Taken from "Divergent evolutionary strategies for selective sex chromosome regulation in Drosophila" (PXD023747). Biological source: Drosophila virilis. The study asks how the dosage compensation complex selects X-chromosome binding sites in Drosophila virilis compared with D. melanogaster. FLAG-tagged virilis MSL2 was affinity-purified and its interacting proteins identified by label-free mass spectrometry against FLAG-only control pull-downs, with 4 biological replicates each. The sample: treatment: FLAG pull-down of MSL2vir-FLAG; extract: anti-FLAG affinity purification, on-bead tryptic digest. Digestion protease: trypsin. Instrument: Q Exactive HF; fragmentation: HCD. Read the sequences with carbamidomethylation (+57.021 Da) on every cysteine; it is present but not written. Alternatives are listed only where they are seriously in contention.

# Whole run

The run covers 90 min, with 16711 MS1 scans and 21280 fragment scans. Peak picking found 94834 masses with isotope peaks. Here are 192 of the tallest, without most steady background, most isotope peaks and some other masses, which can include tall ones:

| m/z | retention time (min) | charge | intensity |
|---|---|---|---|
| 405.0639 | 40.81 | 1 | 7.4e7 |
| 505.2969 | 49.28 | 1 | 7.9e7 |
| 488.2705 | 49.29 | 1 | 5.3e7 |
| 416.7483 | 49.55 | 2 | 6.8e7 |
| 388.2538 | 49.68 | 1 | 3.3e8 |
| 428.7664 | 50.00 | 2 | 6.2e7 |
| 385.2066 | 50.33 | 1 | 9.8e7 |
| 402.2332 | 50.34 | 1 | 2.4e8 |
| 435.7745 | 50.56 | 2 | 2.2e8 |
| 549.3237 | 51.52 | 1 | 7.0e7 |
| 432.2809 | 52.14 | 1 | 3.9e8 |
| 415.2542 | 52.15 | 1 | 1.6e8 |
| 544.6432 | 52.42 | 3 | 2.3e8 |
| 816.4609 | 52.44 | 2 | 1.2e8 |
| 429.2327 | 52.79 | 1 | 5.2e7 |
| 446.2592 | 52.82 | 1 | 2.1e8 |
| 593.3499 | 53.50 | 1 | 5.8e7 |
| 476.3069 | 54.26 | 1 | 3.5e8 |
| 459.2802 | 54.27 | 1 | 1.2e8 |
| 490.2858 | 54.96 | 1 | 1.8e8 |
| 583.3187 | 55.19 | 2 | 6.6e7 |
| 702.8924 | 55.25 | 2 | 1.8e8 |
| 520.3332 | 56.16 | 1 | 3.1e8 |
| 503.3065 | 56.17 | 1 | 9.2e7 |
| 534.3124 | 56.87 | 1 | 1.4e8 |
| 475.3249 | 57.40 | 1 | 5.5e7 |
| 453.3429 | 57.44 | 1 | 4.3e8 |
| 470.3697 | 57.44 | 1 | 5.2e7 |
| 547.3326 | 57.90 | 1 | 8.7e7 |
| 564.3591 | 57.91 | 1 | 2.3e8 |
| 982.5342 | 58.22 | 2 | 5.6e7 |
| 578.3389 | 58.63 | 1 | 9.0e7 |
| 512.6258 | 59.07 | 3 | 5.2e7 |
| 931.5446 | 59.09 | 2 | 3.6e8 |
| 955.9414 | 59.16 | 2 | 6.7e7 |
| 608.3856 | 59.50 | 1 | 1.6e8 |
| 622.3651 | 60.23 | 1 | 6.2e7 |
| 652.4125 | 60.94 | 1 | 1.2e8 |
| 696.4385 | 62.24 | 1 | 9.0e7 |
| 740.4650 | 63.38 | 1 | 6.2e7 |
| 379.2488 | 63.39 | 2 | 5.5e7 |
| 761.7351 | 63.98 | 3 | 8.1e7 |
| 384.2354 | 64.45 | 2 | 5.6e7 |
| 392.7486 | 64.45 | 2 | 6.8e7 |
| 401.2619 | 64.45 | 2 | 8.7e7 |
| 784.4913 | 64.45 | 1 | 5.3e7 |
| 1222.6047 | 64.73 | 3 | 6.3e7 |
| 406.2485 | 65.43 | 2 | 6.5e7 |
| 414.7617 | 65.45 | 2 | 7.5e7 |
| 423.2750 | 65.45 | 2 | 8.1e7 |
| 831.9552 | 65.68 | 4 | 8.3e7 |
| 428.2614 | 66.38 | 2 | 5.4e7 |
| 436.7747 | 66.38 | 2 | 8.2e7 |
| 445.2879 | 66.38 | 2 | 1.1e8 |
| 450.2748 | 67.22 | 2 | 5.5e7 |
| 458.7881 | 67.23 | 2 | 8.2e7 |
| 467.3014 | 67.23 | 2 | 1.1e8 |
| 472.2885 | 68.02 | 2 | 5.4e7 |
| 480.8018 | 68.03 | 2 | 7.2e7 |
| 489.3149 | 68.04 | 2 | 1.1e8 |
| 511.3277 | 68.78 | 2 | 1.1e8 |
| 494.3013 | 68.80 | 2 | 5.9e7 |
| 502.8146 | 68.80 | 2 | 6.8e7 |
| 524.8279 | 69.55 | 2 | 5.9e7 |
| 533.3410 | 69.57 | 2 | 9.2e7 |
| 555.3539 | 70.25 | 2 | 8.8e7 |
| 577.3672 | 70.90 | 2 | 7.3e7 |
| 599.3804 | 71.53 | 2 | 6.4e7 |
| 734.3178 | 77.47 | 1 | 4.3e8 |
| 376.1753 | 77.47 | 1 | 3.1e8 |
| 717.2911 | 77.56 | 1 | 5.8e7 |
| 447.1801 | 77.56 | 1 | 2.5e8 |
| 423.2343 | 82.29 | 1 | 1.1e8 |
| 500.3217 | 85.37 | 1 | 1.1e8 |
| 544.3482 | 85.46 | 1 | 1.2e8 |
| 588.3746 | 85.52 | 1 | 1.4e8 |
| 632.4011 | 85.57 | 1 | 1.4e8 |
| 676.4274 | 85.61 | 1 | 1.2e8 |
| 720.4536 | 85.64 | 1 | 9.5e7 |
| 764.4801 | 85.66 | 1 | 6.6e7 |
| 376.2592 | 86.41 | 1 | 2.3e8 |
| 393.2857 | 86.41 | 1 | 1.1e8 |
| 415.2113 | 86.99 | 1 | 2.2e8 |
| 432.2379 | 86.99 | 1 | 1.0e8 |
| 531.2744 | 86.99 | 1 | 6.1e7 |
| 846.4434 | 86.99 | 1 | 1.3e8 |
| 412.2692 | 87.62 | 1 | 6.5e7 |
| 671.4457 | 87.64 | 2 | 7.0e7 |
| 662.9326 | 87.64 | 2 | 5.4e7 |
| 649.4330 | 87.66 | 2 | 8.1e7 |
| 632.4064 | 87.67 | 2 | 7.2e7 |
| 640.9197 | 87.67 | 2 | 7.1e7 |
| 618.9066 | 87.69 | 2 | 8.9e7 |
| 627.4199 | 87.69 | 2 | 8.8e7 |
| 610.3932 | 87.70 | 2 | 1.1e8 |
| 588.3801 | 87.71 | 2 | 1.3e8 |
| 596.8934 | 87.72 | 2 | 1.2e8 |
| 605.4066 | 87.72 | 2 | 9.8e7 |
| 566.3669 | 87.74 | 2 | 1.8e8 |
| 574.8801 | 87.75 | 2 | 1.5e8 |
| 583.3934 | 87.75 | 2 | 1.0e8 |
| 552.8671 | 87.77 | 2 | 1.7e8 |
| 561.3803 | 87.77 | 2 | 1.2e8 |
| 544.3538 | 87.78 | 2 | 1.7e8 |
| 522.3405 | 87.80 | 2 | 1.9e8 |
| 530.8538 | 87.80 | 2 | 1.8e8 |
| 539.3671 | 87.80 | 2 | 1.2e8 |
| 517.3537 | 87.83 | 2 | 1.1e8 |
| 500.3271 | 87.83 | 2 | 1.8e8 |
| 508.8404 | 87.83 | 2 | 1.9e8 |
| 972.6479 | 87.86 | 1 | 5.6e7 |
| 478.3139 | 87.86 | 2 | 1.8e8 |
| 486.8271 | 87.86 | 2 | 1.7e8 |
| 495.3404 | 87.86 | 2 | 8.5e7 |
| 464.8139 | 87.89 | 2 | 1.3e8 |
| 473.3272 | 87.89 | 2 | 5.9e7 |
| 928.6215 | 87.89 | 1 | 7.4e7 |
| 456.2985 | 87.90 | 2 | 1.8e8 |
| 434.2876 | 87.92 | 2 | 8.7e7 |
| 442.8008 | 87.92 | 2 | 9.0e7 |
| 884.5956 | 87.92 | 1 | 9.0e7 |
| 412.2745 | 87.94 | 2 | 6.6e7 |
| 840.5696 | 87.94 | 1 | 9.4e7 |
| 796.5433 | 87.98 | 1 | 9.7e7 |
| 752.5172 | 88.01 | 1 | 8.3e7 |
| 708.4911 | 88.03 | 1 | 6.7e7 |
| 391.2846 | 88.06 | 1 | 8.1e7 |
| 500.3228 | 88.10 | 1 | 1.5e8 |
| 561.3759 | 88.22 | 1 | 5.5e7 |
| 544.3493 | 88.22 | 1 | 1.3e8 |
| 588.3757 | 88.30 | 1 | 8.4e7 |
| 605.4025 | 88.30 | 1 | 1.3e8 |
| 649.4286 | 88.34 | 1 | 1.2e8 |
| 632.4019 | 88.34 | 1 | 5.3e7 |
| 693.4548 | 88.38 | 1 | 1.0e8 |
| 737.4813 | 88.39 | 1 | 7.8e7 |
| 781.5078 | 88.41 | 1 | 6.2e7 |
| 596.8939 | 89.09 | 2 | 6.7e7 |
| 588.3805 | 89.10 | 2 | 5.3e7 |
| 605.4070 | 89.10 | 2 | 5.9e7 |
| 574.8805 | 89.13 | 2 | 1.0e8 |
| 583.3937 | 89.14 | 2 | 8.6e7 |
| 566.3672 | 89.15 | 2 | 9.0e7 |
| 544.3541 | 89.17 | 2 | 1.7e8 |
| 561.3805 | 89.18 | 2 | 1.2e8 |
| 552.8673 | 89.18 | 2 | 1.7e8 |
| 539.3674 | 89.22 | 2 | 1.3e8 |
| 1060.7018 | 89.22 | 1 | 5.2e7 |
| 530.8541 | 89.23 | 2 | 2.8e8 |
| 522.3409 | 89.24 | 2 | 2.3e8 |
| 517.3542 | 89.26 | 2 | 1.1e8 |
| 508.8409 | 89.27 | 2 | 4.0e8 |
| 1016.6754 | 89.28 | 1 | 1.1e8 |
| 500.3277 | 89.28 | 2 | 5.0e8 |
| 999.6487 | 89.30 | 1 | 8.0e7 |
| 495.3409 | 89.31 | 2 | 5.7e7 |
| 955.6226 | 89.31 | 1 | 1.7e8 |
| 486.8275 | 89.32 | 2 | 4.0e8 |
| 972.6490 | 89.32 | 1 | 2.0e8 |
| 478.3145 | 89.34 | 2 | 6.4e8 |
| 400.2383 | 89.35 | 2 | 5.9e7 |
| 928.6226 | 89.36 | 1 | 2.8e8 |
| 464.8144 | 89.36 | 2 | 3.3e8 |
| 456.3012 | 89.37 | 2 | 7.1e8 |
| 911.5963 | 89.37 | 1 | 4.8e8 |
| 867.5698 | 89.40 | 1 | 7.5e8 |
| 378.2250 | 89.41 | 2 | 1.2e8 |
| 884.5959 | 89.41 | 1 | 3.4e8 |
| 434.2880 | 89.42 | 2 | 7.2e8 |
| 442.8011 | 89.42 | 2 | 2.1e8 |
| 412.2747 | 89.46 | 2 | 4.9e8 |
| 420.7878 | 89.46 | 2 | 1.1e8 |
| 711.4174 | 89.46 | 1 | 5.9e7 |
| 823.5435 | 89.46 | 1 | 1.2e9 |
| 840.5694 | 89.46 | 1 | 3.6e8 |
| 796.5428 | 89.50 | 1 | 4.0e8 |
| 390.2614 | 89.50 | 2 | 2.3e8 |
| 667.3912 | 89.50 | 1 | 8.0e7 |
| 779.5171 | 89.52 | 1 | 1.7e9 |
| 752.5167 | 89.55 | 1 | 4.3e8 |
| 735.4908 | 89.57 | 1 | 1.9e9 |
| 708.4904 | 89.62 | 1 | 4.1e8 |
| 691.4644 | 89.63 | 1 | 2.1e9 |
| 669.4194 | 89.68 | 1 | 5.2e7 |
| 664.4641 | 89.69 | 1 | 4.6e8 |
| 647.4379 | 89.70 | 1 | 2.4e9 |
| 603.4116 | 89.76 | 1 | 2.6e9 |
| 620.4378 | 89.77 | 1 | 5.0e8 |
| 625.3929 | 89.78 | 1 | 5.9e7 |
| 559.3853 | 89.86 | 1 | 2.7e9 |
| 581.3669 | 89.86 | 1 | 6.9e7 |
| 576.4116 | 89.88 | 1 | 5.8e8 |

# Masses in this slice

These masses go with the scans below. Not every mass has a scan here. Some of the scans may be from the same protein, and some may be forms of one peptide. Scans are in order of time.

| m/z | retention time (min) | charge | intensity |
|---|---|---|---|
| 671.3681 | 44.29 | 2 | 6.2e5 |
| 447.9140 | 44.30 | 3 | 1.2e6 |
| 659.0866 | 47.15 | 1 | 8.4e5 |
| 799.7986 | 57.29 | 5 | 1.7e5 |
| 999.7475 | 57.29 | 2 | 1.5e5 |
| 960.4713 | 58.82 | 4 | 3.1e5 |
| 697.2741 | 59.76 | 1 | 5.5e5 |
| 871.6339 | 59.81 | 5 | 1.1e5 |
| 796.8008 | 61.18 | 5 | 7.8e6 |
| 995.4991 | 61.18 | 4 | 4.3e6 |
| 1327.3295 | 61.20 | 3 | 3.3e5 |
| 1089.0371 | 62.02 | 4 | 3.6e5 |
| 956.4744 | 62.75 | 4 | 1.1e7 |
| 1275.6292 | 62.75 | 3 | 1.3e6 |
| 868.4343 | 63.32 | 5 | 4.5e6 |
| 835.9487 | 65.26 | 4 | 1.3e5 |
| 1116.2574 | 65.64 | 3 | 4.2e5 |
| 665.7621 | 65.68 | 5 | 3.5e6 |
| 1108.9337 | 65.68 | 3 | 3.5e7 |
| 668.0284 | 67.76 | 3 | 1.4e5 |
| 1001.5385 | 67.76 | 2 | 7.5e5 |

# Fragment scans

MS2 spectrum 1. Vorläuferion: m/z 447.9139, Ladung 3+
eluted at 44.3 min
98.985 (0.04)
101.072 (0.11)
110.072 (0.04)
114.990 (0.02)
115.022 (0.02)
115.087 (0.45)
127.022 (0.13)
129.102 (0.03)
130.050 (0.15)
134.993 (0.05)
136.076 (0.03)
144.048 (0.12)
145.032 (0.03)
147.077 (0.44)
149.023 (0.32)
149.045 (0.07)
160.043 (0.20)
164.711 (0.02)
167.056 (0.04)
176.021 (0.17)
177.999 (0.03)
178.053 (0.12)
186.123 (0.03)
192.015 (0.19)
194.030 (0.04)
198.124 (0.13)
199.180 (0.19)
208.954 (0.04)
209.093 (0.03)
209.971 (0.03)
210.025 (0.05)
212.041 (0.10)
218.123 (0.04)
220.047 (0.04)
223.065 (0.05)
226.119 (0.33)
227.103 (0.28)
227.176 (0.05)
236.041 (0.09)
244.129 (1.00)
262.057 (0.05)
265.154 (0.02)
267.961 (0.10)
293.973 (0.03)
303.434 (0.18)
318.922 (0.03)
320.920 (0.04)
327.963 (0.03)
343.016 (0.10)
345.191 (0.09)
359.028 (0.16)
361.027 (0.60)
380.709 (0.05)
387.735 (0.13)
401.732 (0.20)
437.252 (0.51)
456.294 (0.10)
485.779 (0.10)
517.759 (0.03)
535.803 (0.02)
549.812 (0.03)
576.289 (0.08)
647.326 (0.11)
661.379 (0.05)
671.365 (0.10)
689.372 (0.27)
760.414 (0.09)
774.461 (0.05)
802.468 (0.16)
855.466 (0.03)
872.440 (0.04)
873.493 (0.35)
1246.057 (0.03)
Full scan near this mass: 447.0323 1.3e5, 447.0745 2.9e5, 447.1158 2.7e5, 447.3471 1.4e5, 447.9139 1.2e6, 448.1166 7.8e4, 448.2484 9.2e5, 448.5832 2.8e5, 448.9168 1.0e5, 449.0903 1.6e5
Rank 1: ILTHSHIAPQPQ
P(correct): 0.99
From: Msl-2, isoform A (Dvir\msl-2, B4LSG7)
Peaks accounted for: y1 (147.077), y2 (244.129), b2 (227.176), b6 (689.372), b6^2 (345.191), b7^2 (401.732), b8 (873.493), b8^2 (437.252), b9^2 (485.779), b10^2 (549.812), y1-NH3 (130.050), y2-H2O (226.119), y2-NH3 (227.103), b6-H2O (671.365), a2 (199.180), a6 (661.379), imm Q (101.072), imm H (110.072)

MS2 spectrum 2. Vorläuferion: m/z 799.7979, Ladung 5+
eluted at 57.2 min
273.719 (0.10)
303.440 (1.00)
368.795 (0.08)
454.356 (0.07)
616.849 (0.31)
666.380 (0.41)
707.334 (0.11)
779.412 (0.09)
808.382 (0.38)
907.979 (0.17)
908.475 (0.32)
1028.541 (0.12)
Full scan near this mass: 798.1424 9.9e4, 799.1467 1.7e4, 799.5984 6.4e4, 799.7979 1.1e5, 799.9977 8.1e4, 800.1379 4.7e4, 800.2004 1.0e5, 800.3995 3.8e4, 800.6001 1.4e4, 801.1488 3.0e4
Rank 1: RRHAQLLLEDVPEEQLQQQM[Oxidation]ESSEPVVTSQTDTR picked at isotope +1
P(correct): 0.55
From: Msl-2, isoform A (Dvir\msl-2, B4LSG7), if the peptide is right
Peaks accounted for: y6 (707.334), y7 (808.382), b10^2 (616.849), b11^2 (666.380), b15^2 (907.979), b17^2 (1028.541), b15^2 iso1 (908.475)

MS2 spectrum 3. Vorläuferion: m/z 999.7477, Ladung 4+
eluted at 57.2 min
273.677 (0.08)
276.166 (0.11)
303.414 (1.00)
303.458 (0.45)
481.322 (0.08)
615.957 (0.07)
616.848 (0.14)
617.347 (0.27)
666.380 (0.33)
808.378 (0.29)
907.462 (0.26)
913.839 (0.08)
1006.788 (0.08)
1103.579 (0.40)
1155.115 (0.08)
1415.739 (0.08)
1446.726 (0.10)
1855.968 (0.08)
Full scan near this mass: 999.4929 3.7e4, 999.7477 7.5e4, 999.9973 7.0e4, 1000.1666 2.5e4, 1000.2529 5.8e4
Rank 1: RRHAQLLLEDVPEEQLQQQM[Oxidation]ESSEPVVTSQTDTR picked at isotope +2
P(correct): 0.55
From: Msl-2, isoform A (Dvir\msl-2, B4LSG7), if the peptide is right
Peaks accounted for: y2 (276.166), y7 (808.378), y8 (907.462), y10 (1103.579), b10^2 (616.848), b11^2 (666.380), b10^2 iso1 (617.347)

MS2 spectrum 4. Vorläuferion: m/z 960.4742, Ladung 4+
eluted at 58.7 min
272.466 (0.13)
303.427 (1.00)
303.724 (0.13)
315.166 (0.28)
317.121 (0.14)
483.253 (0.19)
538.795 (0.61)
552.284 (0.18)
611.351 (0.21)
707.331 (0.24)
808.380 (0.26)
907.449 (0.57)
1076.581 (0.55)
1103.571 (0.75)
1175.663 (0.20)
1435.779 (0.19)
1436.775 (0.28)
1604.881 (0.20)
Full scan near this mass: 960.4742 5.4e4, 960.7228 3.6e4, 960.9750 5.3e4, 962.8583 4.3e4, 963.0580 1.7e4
Rank 1: RHAQLLLEDVPEEQLQQQM[Oxidation]ESSEPVVTSQTDTR picked at isotope +1
P(correct): 0.55
From: Msl-2, isoform A (Dvir\msl-2, B4LSG7), if the peptide is right
Peaks accounted for: y6 (707.331), y7 (808.380), y8 (907.449), y10 (1103.571), y10^2 (552.284), b9 (1076.581), b9^2 (538.795), b10 (1175.663)

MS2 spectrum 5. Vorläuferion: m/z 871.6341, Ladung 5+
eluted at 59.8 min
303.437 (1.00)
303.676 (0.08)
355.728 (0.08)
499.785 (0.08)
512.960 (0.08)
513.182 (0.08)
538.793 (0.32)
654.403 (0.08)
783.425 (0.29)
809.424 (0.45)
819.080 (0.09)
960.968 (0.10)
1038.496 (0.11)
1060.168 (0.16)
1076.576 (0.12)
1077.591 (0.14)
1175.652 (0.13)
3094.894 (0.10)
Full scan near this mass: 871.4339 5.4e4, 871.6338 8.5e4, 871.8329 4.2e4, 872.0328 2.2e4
Rank 1: RHAQLLLEDVPEEQLQQQM[Oxidation]ESSEPVVTSQTDTRMNLR picked at isotope +2
P(correct): 0.55
From: Msl-2, isoform A (Dvir\msl-2, B4LSG7), if the peptide is right
Peaks accounted for: y14^2 (809.424), y17^2 (960.968), b5^2 (303.676), b9 (1076.576), b9^2 (538.793), b10 (1175.652)

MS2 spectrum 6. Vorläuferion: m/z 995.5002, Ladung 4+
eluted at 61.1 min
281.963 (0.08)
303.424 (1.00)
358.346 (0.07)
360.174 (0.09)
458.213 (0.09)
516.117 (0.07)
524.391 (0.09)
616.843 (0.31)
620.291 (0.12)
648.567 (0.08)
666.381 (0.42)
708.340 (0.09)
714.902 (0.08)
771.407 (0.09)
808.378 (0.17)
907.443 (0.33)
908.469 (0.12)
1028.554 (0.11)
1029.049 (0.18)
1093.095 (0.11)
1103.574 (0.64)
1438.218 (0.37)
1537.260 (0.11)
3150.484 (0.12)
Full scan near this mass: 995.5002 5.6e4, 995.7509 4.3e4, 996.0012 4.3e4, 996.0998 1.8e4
Rank 1: RRHAQLLLEDVPEEQLQQQMESSEPVVTSQTDTR picked at isotope +1
P(correct): 0.85
From: Msl-2, isoform A (Dvir\msl-2, B4LSG7)
Peaks accounted for: y5 (620.291), y7 (808.378), y8 (907.443), y10 (1103.574), b10^2 (616.843), b11^2 (666.381), b12^2 (714.902), b17^2 (1028.554), b19^3 (771.407), b24^2 (1438.218), b17^2 iso1 (1029.049)

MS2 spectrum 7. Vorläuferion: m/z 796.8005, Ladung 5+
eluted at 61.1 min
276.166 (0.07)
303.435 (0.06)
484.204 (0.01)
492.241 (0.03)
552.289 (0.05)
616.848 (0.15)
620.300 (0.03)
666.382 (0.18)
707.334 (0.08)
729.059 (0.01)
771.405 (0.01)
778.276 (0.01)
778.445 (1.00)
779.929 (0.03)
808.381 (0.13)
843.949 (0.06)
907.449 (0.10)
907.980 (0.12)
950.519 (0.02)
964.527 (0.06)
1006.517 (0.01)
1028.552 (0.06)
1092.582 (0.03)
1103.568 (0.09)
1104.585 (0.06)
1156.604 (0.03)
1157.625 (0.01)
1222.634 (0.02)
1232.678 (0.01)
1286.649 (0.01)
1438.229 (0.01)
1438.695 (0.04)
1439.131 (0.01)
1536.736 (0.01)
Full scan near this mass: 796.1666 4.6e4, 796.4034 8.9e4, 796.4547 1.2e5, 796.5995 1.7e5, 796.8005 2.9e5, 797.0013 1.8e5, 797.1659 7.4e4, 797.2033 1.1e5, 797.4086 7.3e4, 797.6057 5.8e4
Rank 1: RRHAQLLLEDVPEEQLQQQMESSEPVVTSQTDTR picked at isotope +2
P(correct): 0.98
From: Msl-2, isoform A (Dvir\msl-2, B4LSG7)
Peaks accounted for: y2 (276.166), y4 (492.241), y5 (620.300), y6 (707.334), y7 (808.381), y8 (907.449), y9 (1006.517), y10 (1103.568), y10^2 (552.289), b10 (1232.678), b10^2 (616.848), b11^2 (666.382), b14^2 (843.949), b15^2 (907.980), b16^2 (964.527), b17^2 (1028.552), b18^2 (1092.582), b19^2 (1156.604), b19^3 (771.405), b21^2 (1286.649), internal PEEQ (484.204)

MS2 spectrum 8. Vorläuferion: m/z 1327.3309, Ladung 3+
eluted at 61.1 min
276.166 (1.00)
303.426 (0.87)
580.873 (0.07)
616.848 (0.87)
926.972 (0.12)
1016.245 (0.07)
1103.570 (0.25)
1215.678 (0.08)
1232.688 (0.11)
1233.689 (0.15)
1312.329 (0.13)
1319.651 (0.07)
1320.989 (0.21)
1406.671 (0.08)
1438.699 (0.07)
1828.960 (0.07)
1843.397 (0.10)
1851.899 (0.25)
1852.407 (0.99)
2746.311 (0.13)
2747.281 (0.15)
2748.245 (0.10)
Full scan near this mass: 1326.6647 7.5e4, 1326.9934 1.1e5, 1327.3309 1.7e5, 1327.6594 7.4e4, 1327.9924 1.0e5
Rank 1: RRHAQLLLEDVPEEQLQQQMESSEPVVTSQTDTR picked at isotope +2
P(correct): 0.55
From: Msl-2, isoform A (Dvir\msl-2, B4LSG7), if the peptide is right
Peaks accounted for: y2 (276.166), y10 (1103.570), y12 (1319.651), y13 (1406.671), b10 (1232.688), b10^2 (616.848), b23 (2746.311), b32^2 (1851.899), b10-NH3 (1215.678), b32-NH3^2 (1843.397), precursor-NH3^3 (1320.989), b10 iso1 (1233.689), b32^2 iso1 (1852.407)

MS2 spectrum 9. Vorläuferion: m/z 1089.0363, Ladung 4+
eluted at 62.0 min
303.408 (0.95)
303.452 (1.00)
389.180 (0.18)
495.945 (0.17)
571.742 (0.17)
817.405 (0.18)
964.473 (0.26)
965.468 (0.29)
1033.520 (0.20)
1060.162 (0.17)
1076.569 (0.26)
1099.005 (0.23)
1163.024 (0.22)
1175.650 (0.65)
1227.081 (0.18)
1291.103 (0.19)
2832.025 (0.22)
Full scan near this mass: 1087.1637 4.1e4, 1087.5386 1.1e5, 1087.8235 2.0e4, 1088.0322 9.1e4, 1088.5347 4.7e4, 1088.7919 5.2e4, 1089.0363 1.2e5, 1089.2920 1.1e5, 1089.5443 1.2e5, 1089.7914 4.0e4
Rank 1: RHAQLLLEDVPEEQLQQQMESSEPVVTSQTDTRM[Oxidation]NLR picked at isotope +1
P(correct): 0.50
From: Msl-2, isoform A (Dvir\msl-2, B4LSG7), if the peptide is right
Peaks accounted for: y14^2 (817.405), y19^2 (1099.005), y20^2 (1163.024), y21^2 (1227.081), y22^2 (1291.103), b9 (1076.569), b10 (1175.650)

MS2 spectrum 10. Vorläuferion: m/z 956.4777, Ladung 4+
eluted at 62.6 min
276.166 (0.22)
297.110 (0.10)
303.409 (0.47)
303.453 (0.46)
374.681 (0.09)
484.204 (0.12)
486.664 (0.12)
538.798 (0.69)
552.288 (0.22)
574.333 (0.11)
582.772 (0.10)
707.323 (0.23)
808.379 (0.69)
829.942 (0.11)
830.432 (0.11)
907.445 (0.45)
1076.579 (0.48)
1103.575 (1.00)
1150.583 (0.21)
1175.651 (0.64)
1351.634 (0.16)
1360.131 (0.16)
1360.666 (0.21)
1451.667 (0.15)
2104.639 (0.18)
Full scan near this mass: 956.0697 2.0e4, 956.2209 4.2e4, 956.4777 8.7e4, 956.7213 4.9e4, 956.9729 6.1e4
Rank 1: RHAQLLLEDVPEEQLQQQMESSEPVVTSQTDTR picked at isotope +1
P(correct): 0.85
From: Msl-2, isoform A (Dvir\msl-2, B4LSG7)
Peaks accounted for: y2 (276.166), y6 (707.323), y7 (808.379), y8 (907.445), y10 (1103.575), y10^2 (552.288), b9 (1076.579), b9^2 (538.798), b10 (1175.651), b14^2 (829.942), b23^2 (1360.131), b23-NH3^2 (1351.634), internal PEEQ (484.204)

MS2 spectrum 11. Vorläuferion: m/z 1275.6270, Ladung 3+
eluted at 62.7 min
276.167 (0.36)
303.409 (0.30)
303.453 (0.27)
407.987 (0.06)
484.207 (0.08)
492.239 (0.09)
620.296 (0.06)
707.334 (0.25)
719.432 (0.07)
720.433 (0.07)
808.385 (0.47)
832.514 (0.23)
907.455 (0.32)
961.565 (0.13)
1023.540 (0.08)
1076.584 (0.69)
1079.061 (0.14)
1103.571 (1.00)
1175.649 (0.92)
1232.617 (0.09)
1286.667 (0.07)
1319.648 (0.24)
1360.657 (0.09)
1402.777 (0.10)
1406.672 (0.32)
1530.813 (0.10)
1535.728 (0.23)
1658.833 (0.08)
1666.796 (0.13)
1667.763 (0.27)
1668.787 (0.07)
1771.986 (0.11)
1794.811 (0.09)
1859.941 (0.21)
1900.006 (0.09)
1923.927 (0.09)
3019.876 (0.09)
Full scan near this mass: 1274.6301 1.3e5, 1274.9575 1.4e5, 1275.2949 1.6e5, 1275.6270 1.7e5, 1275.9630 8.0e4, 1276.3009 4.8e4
Rank 1: RHAQLLLEDVPEEQLQQ[Deamidated]QMESSEPVVTSQTDTR picked at isotope +2
P(correct): 0.40
Could also be: RHAQLLLEDVPEEQLQ[Deamidated]QQMESSEPVVTSQTDTR picked at isotope +2 (prob. 0.15); RHAQLLLEDVPEEQLQQQMESSEPVVTSQTDTR picked at isotope +3 (prob. 0.15); RHAQLLLEDVPEEQLQQQ[Deamidated]MESSEPVVTSQTDTR picked at isotope +2 (prob. 0.15)
From: Msl-2, isoform A (Dvir\msl-2, B4LSG7)
Peaks accounted for, taking the likeliest candidate: y2 (276.167), y4 (492.239), y5 (620.296), y6 (707.334), y7 (808.385), y8 (907.455), y10 (1103.571), y11 (1232.617), y12 (1319.648), y13 (1406.672), y14 (1535.728), y16 (1794.811), b6 (719.432), b7 (832.514), b8 (961.565), b9 (1076.584), b10 (1175.649), b13 (1530.813), b14 (1658.833), b16 (1900.006), b18^2 (1079.061), b23^2 (1360.657), internal PEEQ (484.207), b6 iso1 (720.433)

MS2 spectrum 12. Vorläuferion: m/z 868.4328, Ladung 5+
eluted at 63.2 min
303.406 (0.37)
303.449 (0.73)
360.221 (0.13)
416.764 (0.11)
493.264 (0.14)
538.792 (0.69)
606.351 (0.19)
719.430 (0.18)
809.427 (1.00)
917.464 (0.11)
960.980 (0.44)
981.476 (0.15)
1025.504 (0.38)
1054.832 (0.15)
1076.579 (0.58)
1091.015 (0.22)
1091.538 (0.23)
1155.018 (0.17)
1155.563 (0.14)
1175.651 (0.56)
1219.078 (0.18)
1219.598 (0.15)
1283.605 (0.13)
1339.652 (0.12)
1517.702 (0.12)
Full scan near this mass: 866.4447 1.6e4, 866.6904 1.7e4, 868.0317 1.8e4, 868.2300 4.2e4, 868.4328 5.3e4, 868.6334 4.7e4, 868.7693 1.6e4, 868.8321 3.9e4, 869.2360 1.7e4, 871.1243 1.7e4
Rank 1: RHAQLLLEDVPEEQLQQQMESSEPVVTSQTDTRMNLR picked at isotope +2
P(correct): 0.80
Could also be: RHAQLLLEDVPEEQLQ[Deamidated]QQMESSEPVVTSQTDTRMNLR picked at isotope +1 (prob. 0.05)
From: Msl-2, isoform A (Dvir\msl-2, B4LSG7)
Peaks accounted for, taking the likeliest candidate: y14^2 (809.427), y16^2 (917.464), y17^2 (960.980), y18^2 (1025.504), y19^2 (1091.015), y21^2 (1219.078), y23^2 (1339.652), b4 (493.264), b5 (606.351), b6 (719.430), b6^2 (360.221), b7^2 (416.764), b9 (1076.579), b9^2 (538.792), b10 (1175.651)

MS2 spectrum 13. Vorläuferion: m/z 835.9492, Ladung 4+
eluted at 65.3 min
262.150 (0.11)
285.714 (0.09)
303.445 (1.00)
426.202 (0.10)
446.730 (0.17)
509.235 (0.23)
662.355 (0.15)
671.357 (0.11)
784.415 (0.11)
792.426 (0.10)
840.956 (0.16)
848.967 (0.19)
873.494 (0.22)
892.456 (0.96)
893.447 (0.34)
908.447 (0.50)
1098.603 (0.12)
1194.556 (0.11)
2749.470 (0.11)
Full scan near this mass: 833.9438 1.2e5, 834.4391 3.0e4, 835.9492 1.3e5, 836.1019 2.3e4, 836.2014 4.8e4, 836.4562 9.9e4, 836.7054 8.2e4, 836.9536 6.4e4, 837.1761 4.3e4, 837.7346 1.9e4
Rank 1: ILTHSHIAPQPQM[Oxidation]LIPAEQTLLPAGYIESR
P(correct): 0.60
From: Msl-2, isoform A (Dvir\msl-2, B4LSG7), if the peptide is right
Peaks accounted for: y2 (262.150), y8 (892.456), y8^2 (446.730), b8 (873.494), b10 (1098.603), b12^2 (662.355), b14^2 (792.426), b15^2 (848.967), b6-H2O (671.357)

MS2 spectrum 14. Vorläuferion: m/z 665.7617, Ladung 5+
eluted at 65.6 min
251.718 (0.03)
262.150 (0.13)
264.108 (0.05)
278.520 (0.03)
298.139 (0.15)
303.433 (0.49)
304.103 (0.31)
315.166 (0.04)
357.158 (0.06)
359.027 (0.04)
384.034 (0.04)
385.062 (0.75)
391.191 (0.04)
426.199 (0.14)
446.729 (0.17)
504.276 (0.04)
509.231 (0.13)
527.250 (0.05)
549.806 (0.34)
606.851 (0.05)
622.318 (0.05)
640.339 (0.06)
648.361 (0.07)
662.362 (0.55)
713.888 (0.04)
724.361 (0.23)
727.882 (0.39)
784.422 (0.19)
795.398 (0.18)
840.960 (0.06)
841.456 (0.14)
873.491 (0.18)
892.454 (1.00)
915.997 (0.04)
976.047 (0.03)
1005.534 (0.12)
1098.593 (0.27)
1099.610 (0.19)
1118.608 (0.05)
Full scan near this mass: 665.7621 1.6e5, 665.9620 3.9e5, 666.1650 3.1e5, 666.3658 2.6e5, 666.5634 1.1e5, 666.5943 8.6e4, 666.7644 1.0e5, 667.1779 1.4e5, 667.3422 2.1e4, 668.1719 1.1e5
Rank 1: ILTHSHIAPQPQMLIPAEQTLLPAGYIESR
P(correct): 0.90
From: Msl-2, isoform A (Dvir\msl-2, B4LSG7)
Peaks accounted for: y2 (262.150), y3 (391.191), y4 (504.276), y6 (724.361), y7 (795.398), y8 (892.454), y8^2 (446.729), y9 (1005.534), y10 (1118.608), b8 (873.491), b10 (1098.593), b10^2 (549.806), b12^2 (662.362), b13^2 (727.882), b14^2 (784.422), b15^2 (840.960), b17-H2O^2 (915.997), internal PAE (298.139), internal PQM (357.158), internal PAEQ (426.199)

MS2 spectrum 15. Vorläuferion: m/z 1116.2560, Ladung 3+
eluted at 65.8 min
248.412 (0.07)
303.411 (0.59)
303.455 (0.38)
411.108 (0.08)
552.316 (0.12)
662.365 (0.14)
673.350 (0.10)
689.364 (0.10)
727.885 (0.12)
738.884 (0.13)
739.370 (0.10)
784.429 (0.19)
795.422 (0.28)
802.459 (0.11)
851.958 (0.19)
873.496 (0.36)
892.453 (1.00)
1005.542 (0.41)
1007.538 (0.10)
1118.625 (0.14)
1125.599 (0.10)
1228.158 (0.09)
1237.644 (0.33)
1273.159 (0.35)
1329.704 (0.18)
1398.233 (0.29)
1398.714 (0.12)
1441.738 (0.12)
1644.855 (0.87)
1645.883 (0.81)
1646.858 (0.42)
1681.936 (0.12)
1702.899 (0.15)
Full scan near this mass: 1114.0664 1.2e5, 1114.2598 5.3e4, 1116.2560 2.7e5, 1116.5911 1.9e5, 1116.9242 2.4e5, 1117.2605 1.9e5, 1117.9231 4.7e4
Rank 1: unknown

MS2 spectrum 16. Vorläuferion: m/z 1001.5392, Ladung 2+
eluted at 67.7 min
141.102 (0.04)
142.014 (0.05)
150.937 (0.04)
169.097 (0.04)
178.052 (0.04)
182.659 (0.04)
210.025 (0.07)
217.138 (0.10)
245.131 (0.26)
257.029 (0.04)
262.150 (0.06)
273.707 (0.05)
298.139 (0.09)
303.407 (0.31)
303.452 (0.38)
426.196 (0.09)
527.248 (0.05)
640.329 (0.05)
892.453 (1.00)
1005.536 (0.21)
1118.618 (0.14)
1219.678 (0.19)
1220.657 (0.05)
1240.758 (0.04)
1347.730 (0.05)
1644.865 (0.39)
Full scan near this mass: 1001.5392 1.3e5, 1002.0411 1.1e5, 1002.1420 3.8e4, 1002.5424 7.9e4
Relative to scan 14, the neutral mass is about 1322.71 Da lighter. The peaks in common include that scan's y2, y8, y9 and y10.
Rank 1: MLIPAEQTLLPAGYIESR
P(correct): 0.90
From: Msl-2, isoform A (Dvir\msl-2, B4LSG7)
Peaks accounted for: y2 (262.150), y8 (892.453), y9 (1005.536), y10 (1118.618), y11 (1219.678), y12 (1347.730), y15 (1644.865), b2 (245.131), a2 (217.138), internal PA-CO (141.102), internal PA (169.097), internal PAE (298.139), internal PAEQ (426.196), internal PAEQT (527.248), internal PAEQTL (640.329)

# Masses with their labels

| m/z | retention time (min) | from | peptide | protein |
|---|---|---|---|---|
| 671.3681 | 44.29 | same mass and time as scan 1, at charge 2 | ILTHSHIAPQPQ | Dvir\msl-2 |
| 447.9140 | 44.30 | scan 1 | ILTHSHIAPQPQ | Dvir\msl-2 |
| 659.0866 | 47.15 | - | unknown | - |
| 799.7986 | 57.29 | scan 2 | RRHAQLLLEDVPEEQLQQQM[Oxidation]ESSEPVVTSQTDTR picked at isotope +1 (uncertain) | Dvir\msl-2, if the peptide is right |
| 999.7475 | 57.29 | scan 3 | RRHAQLLLEDVPEEQLQQQM[Oxidation]ESSEPVVTSQTDTR picked at isotope +2 (uncertain) | Dvir\msl-2, if the peptide is right |
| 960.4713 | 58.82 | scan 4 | RHAQLLLEDVPEEQLQQQM[Oxidation]ESSEPVVTSQTDTR picked at isotope +1 (uncertain) | Dvir\msl-2, if the peptide is right |
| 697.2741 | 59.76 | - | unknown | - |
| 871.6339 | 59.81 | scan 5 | RHAQLLLEDVPEEQLQQQM[Oxidation]ESSEPVVTSQTDTRMNLR picked at isotope +2 (uncertain) | Dvir\msl-2, if the peptide is right |
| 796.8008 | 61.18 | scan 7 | RRHAQLLLEDVPEEQLQQQMESSEPVVTSQTDTR picked at isotope +2 | Dvir\msl-2 |
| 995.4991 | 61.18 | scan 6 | RRHAQLLLEDVPEEQLQQQMESSEPVVTSQTDTR picked at isotope +1 | Dvir\msl-2 |
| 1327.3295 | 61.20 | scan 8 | RRHAQLLLEDVPEEQLQQQMESSEPVVTSQTDTR picked at isotope +2 (uncertain) | Dvir\msl-2, if the peptide is right |
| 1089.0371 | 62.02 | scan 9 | RHAQLLLEDVPEEQLQQQMESSEPVVTSQTDTRM[Oxidation]NLR picked at isotope +1 (uncertain) | Dvir\msl-2, if the peptide is right |
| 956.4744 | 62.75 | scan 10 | RHAQLLLEDVPEEQLQQQMESSEPVVTSQTDTR picked at isotope +1 | Dvir\msl-2 |
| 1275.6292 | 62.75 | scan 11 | RHAQLLLEDVPEEQLQQ[Deamidated]QMESSEPVVTSQTDTR picked at isotope +2 (uncertain) | Dvir\msl-2 |
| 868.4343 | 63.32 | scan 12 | RHAQLLLEDVPEEQLQQQMESSEPVVTSQTDTRMNLR picked at isotope +2 (uncertain) | Dvir\msl-2 |
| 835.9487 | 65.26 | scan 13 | ILTHSHIAPQPQM[Oxidation]LIPAEQTLLPAGYIESR (uncertain) | Dvir\msl-2, if the peptide is right |
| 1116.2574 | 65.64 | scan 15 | unknown | - |
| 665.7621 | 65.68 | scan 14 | ILTHSHIAPQPQMLIPAEQTLLPAGYIESR | Dvir\msl-2 |
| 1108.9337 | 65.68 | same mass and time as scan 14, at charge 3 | ILTHSHIAPQPQMLIPAEQTLLPAGYIESR | Dvir\msl-2 |
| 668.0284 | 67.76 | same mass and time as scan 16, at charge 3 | MLIPAEQTLLPAGYIESR | Dvir\msl-2 |
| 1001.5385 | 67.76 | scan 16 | MLIPAEQTLLPAGYIESR | Dvir\msl-2 |

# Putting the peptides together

- Scans 1, 6, 7, 10, 11, 12, 14 and 16: 6 peptides of Msl-2, isoform A (Dvir\msl-2, B4LSG7). These scans cover residues 235-264 and 333-370 of its 812 residues. Scans 2, 3, 4, 5, 8, 9 and 13 may belong here too.